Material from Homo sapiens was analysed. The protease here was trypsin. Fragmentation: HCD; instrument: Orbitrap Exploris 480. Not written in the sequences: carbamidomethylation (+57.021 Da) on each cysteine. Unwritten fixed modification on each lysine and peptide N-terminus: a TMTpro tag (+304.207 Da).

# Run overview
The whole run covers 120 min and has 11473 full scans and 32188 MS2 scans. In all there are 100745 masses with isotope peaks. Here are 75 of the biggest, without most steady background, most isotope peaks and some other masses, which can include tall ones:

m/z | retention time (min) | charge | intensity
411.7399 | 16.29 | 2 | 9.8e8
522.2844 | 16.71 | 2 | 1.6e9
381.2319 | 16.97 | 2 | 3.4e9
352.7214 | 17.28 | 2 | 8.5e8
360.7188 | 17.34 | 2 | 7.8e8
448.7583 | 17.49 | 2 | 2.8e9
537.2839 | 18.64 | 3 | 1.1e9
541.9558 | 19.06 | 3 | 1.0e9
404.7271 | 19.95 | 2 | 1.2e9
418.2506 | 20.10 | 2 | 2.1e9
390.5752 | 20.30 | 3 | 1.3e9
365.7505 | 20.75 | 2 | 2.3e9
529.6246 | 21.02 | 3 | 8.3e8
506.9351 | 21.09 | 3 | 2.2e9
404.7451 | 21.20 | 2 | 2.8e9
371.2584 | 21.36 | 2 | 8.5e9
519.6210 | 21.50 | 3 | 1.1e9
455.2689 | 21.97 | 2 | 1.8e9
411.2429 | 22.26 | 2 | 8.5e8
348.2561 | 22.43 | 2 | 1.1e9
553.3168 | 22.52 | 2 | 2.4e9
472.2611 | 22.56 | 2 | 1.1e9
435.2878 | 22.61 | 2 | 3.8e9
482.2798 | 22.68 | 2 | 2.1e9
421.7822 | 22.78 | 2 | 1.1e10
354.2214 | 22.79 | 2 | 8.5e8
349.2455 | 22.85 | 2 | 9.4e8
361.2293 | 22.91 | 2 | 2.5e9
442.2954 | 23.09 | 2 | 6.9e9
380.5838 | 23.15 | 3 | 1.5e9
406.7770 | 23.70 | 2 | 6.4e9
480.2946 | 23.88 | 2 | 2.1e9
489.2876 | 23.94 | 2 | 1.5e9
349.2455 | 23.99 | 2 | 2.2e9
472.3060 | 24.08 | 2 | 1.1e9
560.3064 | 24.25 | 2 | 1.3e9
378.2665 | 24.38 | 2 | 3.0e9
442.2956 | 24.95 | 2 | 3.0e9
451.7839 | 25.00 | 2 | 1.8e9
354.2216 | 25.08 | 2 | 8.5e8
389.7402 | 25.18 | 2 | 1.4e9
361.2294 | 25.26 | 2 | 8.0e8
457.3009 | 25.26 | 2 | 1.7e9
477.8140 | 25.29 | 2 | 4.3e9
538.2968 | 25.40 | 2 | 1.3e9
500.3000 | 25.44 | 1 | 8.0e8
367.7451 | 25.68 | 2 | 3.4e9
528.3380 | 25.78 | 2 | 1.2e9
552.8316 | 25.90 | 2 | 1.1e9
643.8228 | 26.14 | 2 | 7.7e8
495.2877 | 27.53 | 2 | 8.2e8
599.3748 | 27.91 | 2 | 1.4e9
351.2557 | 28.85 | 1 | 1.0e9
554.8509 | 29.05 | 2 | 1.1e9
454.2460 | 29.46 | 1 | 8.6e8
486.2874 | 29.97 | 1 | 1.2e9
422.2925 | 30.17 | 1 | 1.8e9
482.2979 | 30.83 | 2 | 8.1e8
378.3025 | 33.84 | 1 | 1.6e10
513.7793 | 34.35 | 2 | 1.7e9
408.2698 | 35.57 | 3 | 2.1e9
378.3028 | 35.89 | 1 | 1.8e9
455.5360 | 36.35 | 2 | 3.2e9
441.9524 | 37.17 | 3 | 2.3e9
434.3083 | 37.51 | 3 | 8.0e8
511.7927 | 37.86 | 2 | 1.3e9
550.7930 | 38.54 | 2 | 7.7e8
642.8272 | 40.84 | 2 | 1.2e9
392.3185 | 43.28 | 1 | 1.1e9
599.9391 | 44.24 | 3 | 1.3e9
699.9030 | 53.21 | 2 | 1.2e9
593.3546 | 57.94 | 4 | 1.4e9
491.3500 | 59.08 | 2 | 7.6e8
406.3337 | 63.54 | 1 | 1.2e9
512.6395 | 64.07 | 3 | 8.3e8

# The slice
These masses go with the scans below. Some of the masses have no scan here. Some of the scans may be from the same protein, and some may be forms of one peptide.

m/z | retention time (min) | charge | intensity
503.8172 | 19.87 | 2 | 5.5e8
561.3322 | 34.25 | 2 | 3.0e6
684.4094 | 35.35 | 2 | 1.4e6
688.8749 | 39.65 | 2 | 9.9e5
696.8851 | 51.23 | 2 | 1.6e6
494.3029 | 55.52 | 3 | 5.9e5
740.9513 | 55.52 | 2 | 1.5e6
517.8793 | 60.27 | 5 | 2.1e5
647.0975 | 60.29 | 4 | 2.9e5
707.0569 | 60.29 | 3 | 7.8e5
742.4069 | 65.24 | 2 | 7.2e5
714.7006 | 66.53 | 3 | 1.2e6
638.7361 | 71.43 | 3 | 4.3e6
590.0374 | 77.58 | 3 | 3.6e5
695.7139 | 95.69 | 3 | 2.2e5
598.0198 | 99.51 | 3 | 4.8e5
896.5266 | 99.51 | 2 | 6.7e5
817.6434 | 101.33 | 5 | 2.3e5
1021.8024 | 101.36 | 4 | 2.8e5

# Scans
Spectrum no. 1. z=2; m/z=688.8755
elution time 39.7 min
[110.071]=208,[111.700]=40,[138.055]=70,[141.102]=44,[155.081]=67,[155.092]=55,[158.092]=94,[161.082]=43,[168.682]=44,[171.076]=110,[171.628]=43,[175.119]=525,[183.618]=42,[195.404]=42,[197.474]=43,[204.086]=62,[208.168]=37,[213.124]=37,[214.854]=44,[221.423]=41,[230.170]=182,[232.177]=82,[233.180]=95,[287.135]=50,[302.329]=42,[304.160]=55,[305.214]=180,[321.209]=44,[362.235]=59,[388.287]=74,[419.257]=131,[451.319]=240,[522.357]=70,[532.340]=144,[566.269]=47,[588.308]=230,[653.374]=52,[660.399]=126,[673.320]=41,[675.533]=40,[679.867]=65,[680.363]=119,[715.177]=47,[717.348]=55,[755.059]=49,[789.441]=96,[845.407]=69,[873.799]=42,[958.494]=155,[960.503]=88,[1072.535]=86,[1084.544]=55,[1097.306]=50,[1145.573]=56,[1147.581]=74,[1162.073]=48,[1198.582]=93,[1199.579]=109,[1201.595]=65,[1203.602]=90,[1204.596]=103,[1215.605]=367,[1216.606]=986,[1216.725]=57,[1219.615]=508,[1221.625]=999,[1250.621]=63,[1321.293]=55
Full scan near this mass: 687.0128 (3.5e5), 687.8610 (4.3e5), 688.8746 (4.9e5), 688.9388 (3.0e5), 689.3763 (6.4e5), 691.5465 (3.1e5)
ID: NLQEGNLER
Match probability: 99%
Fragment ions:
175.119	y1
304.160	y2
588.308	y5
717.348	y6
845.407	y7
958.494	y8
419.257	b1
532.340	b2
660.399	b3
789.441	b4
960.503	b6
158.092	y1-NH3
287.135	y2-NH3
679.867	precursor-H2O^2
680.363	precursor-NH3^2
305.214	tag ion

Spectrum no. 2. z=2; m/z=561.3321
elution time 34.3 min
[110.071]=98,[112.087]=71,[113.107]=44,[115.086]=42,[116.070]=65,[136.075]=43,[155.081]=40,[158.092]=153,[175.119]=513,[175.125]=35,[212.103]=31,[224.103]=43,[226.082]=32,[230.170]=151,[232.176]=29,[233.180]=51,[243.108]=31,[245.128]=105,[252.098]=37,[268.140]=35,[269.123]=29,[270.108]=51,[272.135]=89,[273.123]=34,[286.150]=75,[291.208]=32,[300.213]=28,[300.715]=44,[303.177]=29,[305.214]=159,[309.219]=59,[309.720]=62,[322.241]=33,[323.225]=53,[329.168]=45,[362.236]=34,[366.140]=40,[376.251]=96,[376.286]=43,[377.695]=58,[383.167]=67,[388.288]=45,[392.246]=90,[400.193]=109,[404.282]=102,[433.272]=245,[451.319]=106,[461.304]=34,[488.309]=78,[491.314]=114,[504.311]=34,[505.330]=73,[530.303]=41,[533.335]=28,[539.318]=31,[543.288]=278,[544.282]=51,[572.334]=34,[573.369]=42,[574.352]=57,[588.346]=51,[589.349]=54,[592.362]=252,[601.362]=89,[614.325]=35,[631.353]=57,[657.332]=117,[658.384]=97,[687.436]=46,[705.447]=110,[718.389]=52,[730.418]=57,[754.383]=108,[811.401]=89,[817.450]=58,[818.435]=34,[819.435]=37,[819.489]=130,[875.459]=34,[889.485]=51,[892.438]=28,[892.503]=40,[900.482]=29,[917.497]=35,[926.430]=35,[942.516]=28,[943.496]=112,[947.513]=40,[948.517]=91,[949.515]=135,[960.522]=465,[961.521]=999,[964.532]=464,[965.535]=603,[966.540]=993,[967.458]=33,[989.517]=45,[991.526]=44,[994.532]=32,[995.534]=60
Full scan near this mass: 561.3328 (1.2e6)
ID: SVTLNQR
Match probability: 98%
Fragment ions:
175.119	y1
303.177	y2
530.303	y4
631.353	y5
730.418	y6
392.246	b1
491.314	b2
592.362	b3
705.447	b4
819.489	b5
158.092	y1-NH3
286.150	y2-NH3
400.193	y3-NH3
614.325	y5-NH3
574.352	b3-H2O
687.436	b4-H2O
112.087	Imm-R-NH3
305.214	tag ion

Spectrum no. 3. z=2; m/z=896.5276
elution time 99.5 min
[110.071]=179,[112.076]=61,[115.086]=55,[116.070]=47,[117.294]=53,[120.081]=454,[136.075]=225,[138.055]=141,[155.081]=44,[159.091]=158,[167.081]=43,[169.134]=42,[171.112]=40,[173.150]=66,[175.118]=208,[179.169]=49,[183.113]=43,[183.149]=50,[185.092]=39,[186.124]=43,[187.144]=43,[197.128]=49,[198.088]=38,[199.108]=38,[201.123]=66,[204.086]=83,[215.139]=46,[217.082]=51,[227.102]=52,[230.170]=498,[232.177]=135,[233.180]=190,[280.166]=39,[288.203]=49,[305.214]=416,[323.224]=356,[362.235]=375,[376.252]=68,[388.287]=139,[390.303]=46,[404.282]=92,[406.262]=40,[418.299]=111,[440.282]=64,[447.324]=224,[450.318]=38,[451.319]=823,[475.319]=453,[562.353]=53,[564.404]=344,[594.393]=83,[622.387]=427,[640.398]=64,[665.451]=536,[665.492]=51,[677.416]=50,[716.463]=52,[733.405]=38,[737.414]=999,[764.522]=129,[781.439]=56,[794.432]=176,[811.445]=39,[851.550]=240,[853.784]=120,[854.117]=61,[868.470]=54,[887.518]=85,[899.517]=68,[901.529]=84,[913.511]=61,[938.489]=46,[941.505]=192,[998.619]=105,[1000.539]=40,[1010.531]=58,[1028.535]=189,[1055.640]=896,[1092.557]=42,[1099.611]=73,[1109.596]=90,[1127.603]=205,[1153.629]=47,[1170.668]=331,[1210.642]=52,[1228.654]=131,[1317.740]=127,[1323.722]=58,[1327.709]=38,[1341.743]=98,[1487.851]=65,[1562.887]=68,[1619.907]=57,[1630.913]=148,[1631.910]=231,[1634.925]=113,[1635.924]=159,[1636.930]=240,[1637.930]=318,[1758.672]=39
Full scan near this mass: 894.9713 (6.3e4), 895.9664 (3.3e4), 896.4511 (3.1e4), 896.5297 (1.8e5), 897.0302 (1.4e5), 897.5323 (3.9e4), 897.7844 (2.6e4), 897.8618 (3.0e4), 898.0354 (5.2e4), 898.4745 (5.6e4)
ID: GIFN(deam)GFSVTLK
Match probability: 99%
Fragment ions:
451.319	y1
564.404	y2
665.451	y3
764.522	y4
851.550	y5
998.619	y6
1055.640	y7
1170.668	y8
1317.740	y9
362.235	b1
475.319	b2
622.387	b3
737.414	b4
794.432	b5
941.505	b6
1028.535	b7
1127.603	b8
1228.654	b9
1341.743	b10
1010.531	b7-H2O
1109.596	b8-H2O
1210.642	b9-H2O
1323.722	b10-H2O
447.324	a2
594.393	a3
913.511	a6
1000.539	a7
1099.611	a8
887.518	precursor-H2O^2
183.113	internal-VT-H2O
187.144	internal-TL-CO
197.128	internal-TL-H2O
201.123	internal-VT
215.139	internal-TL
120.081	Imm-F
305.214	tag ion

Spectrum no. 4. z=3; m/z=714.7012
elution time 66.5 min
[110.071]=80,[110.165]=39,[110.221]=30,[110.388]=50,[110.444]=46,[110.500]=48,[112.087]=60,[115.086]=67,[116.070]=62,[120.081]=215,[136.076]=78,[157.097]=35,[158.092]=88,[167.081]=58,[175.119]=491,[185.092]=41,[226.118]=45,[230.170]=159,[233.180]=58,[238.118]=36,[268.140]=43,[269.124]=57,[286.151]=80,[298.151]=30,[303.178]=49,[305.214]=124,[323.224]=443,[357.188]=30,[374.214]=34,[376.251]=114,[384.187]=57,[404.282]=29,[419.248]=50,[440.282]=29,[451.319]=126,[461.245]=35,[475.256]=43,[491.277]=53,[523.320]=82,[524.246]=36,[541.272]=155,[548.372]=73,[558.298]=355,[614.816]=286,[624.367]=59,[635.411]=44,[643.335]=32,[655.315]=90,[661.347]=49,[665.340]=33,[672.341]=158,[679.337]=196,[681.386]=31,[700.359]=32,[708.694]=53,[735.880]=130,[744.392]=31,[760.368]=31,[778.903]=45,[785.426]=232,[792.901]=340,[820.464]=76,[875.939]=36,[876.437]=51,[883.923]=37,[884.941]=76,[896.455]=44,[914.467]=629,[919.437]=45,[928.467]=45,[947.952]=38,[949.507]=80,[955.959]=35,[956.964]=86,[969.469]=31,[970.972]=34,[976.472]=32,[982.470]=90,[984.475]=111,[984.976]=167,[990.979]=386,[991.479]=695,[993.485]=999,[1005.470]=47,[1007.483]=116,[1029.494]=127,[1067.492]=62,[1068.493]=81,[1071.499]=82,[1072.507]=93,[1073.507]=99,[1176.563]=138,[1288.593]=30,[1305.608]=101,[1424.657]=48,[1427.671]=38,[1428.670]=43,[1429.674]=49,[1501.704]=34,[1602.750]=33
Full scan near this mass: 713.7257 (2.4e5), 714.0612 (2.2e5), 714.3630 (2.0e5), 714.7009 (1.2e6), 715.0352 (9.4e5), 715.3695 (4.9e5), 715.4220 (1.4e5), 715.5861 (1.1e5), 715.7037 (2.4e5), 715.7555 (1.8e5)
ID: AFTGREFDELNPSAQR
Match probability: 99%
Fragment ions:
175.119	y1
303.178	y2
374.214	y3
461.245	y4
558.298	y5
672.341	y6
785.426	y7
914.467	y8
1029.494	y9
1176.563	y10
1305.608	y11
883.923	y15^2
376.251	b1
523.320	b2
624.367	b3
681.386	b4
419.248	b5^2
614.816	b8^2
679.337	b9^2
735.880	b10^2
792.901	b11^2
884.941	b13^2
158.092	y1-NH3
286.151	y2-NH3
357.188	y3-NH3
541.272	y5-NH3
655.315	y6-NH3
896.455	y8-H2O
1501.704	y13-NH3
1602.750	y14-NH3
820.464	b5-NH3
949.507	b6-NH3
475.256	b6-NH3^2
875.939	b13-H2O^2
876.437	b13-NH3^2
708.694	precursor-H2O^3
157.097	internal-PS-CO
167.081	internal-PS-H2O
185.092	internal-PS
384.187	internal-PSAQ
112.087	Imm-R-NH3
120.081	Imm-F
305.214	tag ion

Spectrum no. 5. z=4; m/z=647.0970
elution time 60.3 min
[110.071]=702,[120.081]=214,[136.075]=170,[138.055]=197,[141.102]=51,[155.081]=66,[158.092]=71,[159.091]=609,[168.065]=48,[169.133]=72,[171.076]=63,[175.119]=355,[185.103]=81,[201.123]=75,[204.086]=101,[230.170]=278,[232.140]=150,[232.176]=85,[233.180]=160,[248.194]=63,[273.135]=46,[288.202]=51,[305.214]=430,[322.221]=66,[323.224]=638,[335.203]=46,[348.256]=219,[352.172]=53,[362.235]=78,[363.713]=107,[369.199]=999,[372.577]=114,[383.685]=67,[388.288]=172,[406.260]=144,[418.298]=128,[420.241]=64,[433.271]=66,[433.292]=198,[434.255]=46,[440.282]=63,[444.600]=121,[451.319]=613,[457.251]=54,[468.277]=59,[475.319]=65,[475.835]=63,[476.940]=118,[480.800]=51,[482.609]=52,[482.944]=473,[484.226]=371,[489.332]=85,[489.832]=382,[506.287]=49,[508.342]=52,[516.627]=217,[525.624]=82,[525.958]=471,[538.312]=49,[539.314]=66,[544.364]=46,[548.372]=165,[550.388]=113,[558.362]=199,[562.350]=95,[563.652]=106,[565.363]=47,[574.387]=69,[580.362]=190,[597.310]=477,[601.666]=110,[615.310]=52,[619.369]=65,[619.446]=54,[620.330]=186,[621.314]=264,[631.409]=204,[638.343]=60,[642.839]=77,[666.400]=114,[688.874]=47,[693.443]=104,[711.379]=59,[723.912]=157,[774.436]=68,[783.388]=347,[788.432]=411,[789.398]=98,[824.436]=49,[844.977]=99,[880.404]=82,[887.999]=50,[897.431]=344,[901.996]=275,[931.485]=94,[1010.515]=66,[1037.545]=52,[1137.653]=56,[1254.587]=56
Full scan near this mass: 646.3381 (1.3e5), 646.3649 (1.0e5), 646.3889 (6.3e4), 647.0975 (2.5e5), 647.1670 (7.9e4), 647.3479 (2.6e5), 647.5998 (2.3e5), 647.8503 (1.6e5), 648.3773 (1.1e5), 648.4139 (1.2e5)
ID: QKLHTDDELNWLDHGR
Match probability: 99%
Fragment ions:
175.119	y1
232.140	y2
369.199	y3
185.103	y3^2
484.226	y4
597.310	y5
783.388	y6
897.431	y7
1010.515	y8
1254.587	y10
433.271	b1
433.292	b2^2
489.832	b3^2
558.362	b4^2
372.577	b4^3
406.260	b5^3
666.400	b6^2
444.600	b6^3
723.912	b7^2
482.944	b7^3
788.432	b8^2
525.958	b8^3
844.977	b9^2
563.652	b9^3
901.996	b10^2
601.666	b10^3
158.092	y1-NH3
352.172	y3-NH3
383.685	y6-NH3^2
880.404	y7-NH3
642.839	precursor-NH3^4
110.071	Imm-H
159.091	Imm-W
305.214	tag ion

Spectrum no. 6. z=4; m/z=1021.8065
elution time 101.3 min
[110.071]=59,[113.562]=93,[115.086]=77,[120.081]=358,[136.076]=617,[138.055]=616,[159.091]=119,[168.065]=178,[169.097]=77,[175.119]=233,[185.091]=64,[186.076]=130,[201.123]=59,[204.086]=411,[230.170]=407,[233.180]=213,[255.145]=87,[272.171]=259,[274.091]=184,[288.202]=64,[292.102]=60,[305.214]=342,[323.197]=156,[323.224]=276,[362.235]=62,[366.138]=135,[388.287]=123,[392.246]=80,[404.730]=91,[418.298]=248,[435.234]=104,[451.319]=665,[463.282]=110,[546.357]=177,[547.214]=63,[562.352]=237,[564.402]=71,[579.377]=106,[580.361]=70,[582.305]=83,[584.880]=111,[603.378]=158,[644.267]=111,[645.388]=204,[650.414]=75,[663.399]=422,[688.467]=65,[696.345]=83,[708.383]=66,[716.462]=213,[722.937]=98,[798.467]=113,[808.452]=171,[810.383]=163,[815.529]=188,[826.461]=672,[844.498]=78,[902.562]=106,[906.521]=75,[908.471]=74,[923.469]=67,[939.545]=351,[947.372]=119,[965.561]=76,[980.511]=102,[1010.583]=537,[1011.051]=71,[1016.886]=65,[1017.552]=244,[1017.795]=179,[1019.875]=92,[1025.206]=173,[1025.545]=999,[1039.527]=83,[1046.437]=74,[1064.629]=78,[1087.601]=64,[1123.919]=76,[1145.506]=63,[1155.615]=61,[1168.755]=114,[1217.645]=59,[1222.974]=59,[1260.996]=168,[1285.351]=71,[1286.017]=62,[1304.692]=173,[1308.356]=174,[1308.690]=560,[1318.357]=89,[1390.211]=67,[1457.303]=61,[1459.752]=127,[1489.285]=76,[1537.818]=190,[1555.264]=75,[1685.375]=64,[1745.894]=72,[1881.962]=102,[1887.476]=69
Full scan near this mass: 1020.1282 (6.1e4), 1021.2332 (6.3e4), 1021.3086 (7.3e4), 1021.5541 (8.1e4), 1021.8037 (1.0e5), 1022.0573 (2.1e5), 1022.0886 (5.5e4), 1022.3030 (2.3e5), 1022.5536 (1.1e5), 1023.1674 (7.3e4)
ID: GTVTYIAPPGNYDTSDVVLELEFEGVKEK with an M+1 precursor
Match probability: 85%
Lower-ranked matches: something else (15%)
Fragment ions:
451.319	y1
580.361	y2
1168.755	y5
584.880	y5^2
722.937	y7^2
1025.206	y22^3
362.235	b1
463.282	b2
562.352	b3
663.399	b4
826.461	b5
939.545	b6
1010.583	b7
645.388	b4-H2O
808.452	b5-H2O
798.467	a5
547.214	internal-PGNYD
644.267	internal-PPGNYD
120.081	Imm-F
136.076	Imm-Y
305.214	tag ion
1025.545	y22^3 13C

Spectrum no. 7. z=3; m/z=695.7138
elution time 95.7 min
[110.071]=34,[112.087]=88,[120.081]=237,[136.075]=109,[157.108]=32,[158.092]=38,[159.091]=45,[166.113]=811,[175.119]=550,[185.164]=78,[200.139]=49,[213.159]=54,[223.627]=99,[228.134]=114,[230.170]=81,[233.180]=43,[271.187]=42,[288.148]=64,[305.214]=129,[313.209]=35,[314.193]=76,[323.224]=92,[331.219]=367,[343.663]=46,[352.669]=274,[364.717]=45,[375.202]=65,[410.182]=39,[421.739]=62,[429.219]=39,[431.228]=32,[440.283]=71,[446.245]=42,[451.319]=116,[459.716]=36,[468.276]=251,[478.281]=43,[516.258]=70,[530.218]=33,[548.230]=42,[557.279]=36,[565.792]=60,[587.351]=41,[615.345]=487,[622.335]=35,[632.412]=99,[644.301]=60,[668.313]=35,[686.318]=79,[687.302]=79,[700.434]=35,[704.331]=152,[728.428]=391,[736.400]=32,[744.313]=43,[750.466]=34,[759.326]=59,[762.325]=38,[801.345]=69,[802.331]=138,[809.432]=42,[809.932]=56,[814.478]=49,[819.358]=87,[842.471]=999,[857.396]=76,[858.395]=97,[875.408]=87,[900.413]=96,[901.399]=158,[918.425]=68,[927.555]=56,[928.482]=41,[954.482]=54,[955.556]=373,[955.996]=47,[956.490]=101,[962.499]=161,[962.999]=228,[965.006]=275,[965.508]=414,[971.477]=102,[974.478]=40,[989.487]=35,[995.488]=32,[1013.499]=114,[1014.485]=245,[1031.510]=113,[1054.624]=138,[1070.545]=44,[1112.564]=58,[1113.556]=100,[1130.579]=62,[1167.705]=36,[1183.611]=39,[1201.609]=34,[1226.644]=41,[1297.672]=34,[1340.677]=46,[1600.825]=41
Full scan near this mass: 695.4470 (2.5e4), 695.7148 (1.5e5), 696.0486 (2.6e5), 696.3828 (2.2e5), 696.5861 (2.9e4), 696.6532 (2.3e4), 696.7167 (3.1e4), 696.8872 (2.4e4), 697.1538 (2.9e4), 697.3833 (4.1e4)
ID: YFLNLVLVDEEDRR
Match probability: 99%
Fragment ions:
175.119	y1
331.219	y2
166.113	y2^2
446.245	y3
223.627	y3^2
288.148	y4^2
704.331	y5
352.669	y5^2
819.358	y6
410.182	y6^2
918.425	y7
459.716	y7^2
1031.510	y8
516.258	y8^2
1130.579	y9
565.792	y9^2
622.335	y10^2
809.432	y13^2
468.276	b1
615.345	b2
728.428	b3
842.471	b4
955.556	b5
1054.624	b6
1167.705	b7
157.108	y1-H2O
158.092	y1-NH3
313.209	y2-H2O
314.193	y2-NH3
429.219	y3-NH3
557.279	y4-H2O
686.318	y5-H2O
687.302	y5-NH3
343.663	y5-H2O^2
801.345	y6-H2O
802.331	y6-NH3
900.413	y7-H2O
901.399	y7-NH3
1013.499	y8-H2O
1014.485	y8-NH3
1112.564	y9-H2O
1113.556	y9-NH3
1226.644	y10-NH3
1340.677	y11-NH3
1600.825	y13-NH3
440.283	a1
587.351	a2
700.434	a3
814.478	a4
927.555	a5
185.164	internal-LV-CO
200.139	internal-LN-CO
213.159	internal-LV
228.134	internal-LN
375.202	internal-FLN
530.218	internal-EEDR
112.087	Imm-R-NH3
120.081	Imm-F
136.075	Imm-Y
305.214	tag ion
809.932	y13^2 13C

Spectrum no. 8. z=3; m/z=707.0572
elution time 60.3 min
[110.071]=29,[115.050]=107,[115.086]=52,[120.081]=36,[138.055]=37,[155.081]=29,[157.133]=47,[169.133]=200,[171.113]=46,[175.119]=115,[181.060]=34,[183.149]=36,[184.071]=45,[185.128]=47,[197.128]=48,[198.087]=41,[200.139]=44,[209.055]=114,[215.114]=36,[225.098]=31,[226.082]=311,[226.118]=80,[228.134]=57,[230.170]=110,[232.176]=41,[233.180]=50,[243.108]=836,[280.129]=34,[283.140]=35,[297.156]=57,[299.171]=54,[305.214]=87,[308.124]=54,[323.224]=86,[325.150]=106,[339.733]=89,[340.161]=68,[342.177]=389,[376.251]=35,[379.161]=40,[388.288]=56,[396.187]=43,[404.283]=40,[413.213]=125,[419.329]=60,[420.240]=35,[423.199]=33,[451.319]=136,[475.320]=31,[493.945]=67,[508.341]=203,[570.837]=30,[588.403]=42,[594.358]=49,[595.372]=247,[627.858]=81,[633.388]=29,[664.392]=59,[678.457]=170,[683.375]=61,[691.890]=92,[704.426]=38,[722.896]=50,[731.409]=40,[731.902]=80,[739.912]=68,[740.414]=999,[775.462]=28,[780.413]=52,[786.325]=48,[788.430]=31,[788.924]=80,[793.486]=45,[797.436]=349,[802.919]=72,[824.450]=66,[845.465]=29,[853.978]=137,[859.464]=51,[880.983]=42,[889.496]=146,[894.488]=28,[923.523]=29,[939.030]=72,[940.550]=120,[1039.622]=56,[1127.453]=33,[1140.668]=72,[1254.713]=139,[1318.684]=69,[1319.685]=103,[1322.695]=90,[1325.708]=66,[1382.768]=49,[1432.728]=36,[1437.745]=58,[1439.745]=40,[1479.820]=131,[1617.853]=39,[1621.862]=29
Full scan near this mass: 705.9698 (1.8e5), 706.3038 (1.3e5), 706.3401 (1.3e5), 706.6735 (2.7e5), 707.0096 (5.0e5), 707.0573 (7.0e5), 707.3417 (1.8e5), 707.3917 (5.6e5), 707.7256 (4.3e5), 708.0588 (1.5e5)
ID: none found

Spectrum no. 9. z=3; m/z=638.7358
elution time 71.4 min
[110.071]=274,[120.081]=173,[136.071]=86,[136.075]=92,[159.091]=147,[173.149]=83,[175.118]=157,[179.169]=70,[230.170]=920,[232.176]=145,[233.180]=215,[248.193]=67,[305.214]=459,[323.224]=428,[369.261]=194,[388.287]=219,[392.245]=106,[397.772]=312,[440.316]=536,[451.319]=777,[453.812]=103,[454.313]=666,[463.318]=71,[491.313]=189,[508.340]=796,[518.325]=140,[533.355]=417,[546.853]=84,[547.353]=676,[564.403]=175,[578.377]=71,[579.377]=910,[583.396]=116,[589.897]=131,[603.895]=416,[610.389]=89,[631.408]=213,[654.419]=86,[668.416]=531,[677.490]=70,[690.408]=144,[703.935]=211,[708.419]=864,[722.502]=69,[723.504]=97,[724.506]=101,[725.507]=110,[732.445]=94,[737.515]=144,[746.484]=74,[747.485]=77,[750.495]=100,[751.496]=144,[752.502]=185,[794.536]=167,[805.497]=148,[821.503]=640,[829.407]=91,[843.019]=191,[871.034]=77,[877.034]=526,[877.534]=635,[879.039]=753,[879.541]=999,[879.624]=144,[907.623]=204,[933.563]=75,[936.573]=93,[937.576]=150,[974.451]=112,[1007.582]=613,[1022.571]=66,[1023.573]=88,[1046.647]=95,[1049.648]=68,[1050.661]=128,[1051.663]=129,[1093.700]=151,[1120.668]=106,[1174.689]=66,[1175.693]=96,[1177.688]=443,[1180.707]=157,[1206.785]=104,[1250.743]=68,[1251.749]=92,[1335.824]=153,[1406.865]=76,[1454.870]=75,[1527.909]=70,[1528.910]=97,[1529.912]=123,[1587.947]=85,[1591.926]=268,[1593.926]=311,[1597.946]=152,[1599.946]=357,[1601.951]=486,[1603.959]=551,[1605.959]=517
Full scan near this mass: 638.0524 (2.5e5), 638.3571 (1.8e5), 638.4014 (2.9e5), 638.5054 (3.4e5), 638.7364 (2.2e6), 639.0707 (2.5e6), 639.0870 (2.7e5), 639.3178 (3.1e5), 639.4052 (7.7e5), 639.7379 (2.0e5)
ID: KGIWLEAGK
Match probability: 99%
Fragment ions:
451.319	y1
508.340	y2
579.377	y3
708.419	y4
821.503	y5
1007.582	y6
1120.668	y7
1177.688	y8
737.515	b1
369.261	b1^2
794.536	b2
397.772	b2^2
907.623	b3
454.313	b3^2
1093.700	b4
547.353	b4^2
1206.785	b5
603.895	b5^2
1335.824	b6
668.416	b6^2
1406.865	b7
703.935	b7^2
732.445	b8^2
491.313	y2-NH3
690.408	y4-H2O
879.624	a3
159.091	Imm-W
305.214	tag ion

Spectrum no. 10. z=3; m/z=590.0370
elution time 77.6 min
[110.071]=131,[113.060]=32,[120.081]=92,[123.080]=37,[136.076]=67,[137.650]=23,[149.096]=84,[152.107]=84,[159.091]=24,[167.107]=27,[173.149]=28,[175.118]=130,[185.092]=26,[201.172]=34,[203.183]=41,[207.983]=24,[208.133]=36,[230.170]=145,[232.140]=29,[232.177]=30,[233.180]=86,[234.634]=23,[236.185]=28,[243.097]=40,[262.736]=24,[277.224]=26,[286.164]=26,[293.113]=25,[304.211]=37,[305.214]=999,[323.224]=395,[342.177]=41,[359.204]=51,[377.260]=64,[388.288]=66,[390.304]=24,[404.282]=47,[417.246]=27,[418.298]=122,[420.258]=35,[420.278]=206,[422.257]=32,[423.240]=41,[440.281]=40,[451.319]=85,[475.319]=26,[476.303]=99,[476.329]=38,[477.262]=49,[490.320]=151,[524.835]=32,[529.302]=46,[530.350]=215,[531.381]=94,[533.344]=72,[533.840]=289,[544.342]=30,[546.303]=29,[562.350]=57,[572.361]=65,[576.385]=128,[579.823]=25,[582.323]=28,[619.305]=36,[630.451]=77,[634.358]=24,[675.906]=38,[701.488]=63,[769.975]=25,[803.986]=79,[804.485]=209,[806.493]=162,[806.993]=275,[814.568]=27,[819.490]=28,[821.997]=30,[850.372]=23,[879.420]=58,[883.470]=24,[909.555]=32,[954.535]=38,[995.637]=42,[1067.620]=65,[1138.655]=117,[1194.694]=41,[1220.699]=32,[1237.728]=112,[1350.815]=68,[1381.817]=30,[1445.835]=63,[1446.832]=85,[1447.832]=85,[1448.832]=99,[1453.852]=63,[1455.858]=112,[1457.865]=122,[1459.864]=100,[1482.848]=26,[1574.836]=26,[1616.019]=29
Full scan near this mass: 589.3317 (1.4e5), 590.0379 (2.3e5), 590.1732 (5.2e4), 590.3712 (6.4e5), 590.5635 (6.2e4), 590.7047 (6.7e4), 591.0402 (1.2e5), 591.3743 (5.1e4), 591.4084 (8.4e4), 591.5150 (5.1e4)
ID: LIVALM(diox)KPSR
Match probability: 40%
Lower-ranked matches: something else (60%)
Fragment ions:
175.118	y1
359.204	y3
954.535	y5
1067.620	y6
1138.655	y7
1237.728	y8
1350.815	y9
675.906	y9^2
418.298	b1
531.381	b2
630.451	b3
701.488	b4
814.568	b5
342.177	y3-NH3
1220.699	y8-NH3
390.304	a1
305.214	tag ion

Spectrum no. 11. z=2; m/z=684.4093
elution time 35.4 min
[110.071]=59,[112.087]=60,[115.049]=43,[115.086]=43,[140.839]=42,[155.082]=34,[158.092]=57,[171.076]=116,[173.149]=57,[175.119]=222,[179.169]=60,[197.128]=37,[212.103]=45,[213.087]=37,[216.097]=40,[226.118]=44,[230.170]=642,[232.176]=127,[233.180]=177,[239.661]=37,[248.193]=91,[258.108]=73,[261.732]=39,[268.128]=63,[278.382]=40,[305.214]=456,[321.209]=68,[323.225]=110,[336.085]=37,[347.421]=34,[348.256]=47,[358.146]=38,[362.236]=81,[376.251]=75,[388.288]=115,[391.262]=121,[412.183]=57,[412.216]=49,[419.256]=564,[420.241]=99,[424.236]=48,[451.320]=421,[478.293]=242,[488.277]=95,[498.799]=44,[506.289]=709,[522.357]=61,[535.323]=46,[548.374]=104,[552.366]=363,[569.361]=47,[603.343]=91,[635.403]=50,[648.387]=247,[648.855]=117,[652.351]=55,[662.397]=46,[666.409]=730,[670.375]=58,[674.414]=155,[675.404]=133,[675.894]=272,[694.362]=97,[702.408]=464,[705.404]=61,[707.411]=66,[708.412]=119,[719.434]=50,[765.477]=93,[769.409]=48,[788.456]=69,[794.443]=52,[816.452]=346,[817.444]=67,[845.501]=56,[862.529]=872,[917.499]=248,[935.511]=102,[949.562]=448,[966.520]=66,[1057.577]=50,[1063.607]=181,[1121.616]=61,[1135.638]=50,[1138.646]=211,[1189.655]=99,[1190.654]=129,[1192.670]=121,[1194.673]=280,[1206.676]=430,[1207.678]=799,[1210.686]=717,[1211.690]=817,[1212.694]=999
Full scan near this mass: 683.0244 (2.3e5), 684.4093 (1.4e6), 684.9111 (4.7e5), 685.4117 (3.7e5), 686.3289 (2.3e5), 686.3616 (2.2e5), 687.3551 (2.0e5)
ID: NSPVNTK
Match probability: 99%
Fragment ions:
451.320	y1
552.366	y2
666.409	y3
765.477	y4
862.529	y5
949.562	y6
419.256	b1
506.289	b2
603.343	b3
702.408	b4
816.452	b5
917.499	b6
845.501	y5-NH3
488.277	b2-H2O
391.262	a1
478.293	a2
674.414	a4
788.456	a5
675.404	precursor-H2O^2
675.894	precursor-NH3^2
412.216	internal-PVNT
305.214	tag ion

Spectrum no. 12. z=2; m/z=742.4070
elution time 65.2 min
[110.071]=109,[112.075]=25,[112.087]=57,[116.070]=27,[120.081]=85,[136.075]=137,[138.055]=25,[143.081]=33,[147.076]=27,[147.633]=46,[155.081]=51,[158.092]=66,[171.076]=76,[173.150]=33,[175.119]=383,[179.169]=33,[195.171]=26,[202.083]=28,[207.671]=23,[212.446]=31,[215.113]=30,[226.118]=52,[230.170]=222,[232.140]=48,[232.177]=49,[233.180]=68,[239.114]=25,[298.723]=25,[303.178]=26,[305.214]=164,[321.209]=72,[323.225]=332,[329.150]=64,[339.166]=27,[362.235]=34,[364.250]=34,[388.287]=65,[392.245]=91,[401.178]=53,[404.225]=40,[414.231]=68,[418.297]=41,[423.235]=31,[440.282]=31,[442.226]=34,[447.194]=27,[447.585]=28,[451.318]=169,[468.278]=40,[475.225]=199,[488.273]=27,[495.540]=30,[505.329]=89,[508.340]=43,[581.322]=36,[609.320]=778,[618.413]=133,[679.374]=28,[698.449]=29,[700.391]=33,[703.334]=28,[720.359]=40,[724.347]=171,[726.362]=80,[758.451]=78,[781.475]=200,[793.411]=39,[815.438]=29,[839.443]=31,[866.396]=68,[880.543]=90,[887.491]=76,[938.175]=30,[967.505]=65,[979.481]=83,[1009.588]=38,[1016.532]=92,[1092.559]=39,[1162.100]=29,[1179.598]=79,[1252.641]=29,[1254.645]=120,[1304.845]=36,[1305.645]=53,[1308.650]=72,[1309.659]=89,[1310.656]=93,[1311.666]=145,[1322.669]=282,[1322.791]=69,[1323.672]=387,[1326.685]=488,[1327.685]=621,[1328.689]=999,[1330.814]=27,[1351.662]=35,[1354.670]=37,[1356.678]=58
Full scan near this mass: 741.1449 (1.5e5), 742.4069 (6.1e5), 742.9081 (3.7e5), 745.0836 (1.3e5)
ID: YEELQITAGR
Match probability: 90%
Fragment ions:
175.119	y1
232.140	y2
303.178	y3
404.225	y4
758.451	y7
887.491	y8
1016.532	y9
468.278	b1
726.362	b3
839.443	b4
967.505	b5
158.092	y1-NH3
215.113	y2-NH3
440.282	a1
112.087	Imm-R-NH3
136.075	Imm-Y
305.214	tag ion

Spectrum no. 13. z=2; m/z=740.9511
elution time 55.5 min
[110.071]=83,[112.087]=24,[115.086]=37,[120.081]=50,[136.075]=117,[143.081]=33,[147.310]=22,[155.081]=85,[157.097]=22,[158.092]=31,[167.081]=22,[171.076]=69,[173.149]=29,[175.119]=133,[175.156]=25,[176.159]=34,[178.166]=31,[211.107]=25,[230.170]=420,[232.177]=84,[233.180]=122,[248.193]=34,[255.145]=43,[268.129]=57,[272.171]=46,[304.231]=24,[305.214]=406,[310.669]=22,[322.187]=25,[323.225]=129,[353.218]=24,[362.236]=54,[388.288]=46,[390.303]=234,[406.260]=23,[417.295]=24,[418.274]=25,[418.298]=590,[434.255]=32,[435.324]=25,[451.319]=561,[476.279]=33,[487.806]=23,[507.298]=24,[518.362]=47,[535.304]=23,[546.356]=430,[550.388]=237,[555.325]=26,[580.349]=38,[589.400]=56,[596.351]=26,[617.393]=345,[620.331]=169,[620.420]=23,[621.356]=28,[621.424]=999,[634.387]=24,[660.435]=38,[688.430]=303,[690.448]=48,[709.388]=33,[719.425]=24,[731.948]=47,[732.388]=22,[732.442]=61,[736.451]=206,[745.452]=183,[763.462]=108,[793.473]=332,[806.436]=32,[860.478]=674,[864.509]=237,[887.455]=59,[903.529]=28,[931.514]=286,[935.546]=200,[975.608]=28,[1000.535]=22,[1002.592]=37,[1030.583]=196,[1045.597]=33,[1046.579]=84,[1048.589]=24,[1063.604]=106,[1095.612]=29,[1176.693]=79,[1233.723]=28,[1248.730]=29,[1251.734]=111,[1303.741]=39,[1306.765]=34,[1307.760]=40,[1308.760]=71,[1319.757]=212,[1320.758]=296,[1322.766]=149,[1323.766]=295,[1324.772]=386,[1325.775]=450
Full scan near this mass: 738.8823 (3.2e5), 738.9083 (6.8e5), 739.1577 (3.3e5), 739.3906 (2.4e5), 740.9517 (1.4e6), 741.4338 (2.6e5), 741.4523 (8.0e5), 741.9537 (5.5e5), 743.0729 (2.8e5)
ID: LQAAGN(deam)AVK
Match probability: 99%
Fragment ions:
451.319	y1
550.388	y2
621.424	y3
736.451	y4
793.473	y5
864.509	y6
935.546	y7
1063.604	y8
418.298	b1
546.356	b2
617.393	b3
688.430	b4
745.452	b5
860.478	b6
931.514	b7
1030.583	b8
719.425	y4-NH3
1046.579	y8-NH3
390.303	a1
518.362	a2
589.400	a3
660.435	a4
1002.592	a8
731.948	precursor-H2O^2
732.442	precursor-NH3^2
115.086	internal-AA-CO
143.081	internal-AA
305.214	tag ion

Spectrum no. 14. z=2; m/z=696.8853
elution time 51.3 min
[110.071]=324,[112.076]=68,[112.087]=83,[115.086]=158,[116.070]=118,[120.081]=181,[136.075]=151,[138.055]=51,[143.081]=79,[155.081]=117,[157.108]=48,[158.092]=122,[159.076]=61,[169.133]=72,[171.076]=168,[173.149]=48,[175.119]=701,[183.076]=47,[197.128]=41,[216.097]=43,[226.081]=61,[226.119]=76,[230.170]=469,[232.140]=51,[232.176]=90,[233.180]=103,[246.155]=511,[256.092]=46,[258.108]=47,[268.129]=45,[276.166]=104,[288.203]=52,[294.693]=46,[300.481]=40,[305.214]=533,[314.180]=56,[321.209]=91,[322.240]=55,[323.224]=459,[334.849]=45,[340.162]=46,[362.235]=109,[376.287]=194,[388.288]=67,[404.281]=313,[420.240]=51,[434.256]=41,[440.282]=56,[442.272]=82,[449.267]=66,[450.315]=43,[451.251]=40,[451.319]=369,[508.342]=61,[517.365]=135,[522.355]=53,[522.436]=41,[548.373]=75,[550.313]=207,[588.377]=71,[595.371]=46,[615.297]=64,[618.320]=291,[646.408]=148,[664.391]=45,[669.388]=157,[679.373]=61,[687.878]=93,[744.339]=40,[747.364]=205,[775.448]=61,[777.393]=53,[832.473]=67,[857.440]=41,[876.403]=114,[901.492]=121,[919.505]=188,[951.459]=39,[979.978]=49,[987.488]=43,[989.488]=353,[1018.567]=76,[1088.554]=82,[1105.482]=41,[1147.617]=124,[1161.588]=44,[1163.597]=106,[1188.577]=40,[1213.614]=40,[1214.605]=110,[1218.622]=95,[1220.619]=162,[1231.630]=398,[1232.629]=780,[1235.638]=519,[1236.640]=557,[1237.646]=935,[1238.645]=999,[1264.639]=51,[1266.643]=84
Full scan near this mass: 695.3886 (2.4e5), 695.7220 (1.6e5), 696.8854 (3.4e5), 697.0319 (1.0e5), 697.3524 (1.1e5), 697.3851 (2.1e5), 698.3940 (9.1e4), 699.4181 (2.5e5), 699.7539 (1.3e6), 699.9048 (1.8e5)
ID: VLEEGSVEAR
Match probability: 99%
Fragment ions:
175.119	y1
246.155	y2
618.320	y6
747.364	y7
876.403	y8
989.488	y9
404.281	b1
517.365	b2
646.408	b3
775.448	b4
832.473	b5
919.505	b6
1018.567	b7
1147.617	b8
157.108	y1-H2O
158.092	y1-NH3
901.492	b6-H2O
376.287	a1
687.878	precursor-H2O^2
112.087	Imm-R-NH3
305.214	tag ion

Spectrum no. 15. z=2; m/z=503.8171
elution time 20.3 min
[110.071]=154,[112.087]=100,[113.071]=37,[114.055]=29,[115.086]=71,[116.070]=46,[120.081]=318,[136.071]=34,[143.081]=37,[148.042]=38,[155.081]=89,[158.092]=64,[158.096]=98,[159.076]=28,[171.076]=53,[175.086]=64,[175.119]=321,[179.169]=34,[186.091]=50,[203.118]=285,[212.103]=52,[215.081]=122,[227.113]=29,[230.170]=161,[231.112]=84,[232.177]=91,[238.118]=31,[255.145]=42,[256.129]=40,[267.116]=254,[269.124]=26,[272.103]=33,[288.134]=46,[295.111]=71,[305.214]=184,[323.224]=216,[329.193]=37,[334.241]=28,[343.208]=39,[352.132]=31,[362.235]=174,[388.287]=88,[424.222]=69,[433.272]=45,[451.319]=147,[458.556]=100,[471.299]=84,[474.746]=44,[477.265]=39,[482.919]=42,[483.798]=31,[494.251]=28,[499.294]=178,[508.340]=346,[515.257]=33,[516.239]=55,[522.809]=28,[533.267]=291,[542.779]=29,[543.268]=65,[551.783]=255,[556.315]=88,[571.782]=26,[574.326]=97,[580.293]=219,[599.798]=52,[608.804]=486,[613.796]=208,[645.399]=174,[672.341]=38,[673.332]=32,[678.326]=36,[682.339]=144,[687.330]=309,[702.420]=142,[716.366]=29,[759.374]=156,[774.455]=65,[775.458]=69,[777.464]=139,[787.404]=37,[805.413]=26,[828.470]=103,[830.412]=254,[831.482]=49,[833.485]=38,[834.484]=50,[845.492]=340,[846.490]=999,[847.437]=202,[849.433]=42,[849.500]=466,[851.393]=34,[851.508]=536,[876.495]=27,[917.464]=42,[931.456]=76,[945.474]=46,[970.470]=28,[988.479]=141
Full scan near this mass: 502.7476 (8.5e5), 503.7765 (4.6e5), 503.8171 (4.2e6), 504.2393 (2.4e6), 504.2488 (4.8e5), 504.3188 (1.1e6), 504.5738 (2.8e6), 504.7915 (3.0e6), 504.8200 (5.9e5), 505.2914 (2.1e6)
ID: unassigned

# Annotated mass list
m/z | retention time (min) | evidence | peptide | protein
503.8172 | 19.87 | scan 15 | no label | -
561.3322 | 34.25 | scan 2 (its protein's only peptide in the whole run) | SVTLNQR | MST1L (or a close relative) (rests on one peptide)
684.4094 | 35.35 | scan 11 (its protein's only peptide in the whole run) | NSPVNTK | ARPC5L (rests on one peptide)
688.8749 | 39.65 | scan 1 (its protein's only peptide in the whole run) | NLQEGNLER | TMED1 (rests on one peptide)
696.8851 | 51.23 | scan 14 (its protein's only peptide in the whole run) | VLEEGSVEAR | CCDC124 (rests on one peptide)
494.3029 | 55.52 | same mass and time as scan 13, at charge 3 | LQAAGN(deam)AVK | TLN1 (or a close relative)
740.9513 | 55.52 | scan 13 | LQAAGN(deam)AVK | TLN1 (or a close relative)
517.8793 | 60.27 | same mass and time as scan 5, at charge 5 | QKLHTDDELNWLDHGR | TLN1
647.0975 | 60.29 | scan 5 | QKLHTDDELNWLDHGR | TLN1
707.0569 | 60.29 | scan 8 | no label | -
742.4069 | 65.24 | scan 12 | YEELQITAGR | KRT1 (or a close relative), a contaminant
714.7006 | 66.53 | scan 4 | AFTGREFDELNPSAQR | ATP2A2
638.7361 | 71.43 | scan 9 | KGIWLEAGK | TLN1
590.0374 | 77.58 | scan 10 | LIVALM(diox)KPSR (only a guess) | ANXA5, if the peptide is right
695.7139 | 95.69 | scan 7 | YFLNLVLVDEEDRR | VPS26A
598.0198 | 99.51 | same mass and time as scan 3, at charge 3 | GIFN(deam)GFSVTLK | SLC25A3
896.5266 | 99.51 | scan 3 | GIFN(deam)GFSVTLK | SLC25A3
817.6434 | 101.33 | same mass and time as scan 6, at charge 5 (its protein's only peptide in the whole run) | GTVTYIAPPGNYDTSDVVLELEFEGVKEK with an M+1 precursor | ATP6V1A (rests on one peptide)
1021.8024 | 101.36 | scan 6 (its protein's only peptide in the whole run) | GTVTYIAPPGNYDTSDVVLELEFEGVKEK with an M+1 precursor | ATP6V1A (rests on one peptide)

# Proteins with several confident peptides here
- Scans 5, 9 and 13: 3 peptides of Talin-1 (TLN1, Q9Y490). These scans cover residues 58-66, 163-178 and 2456-2464 of its 2541 residues. 1 of the peptides could also come from a close relative.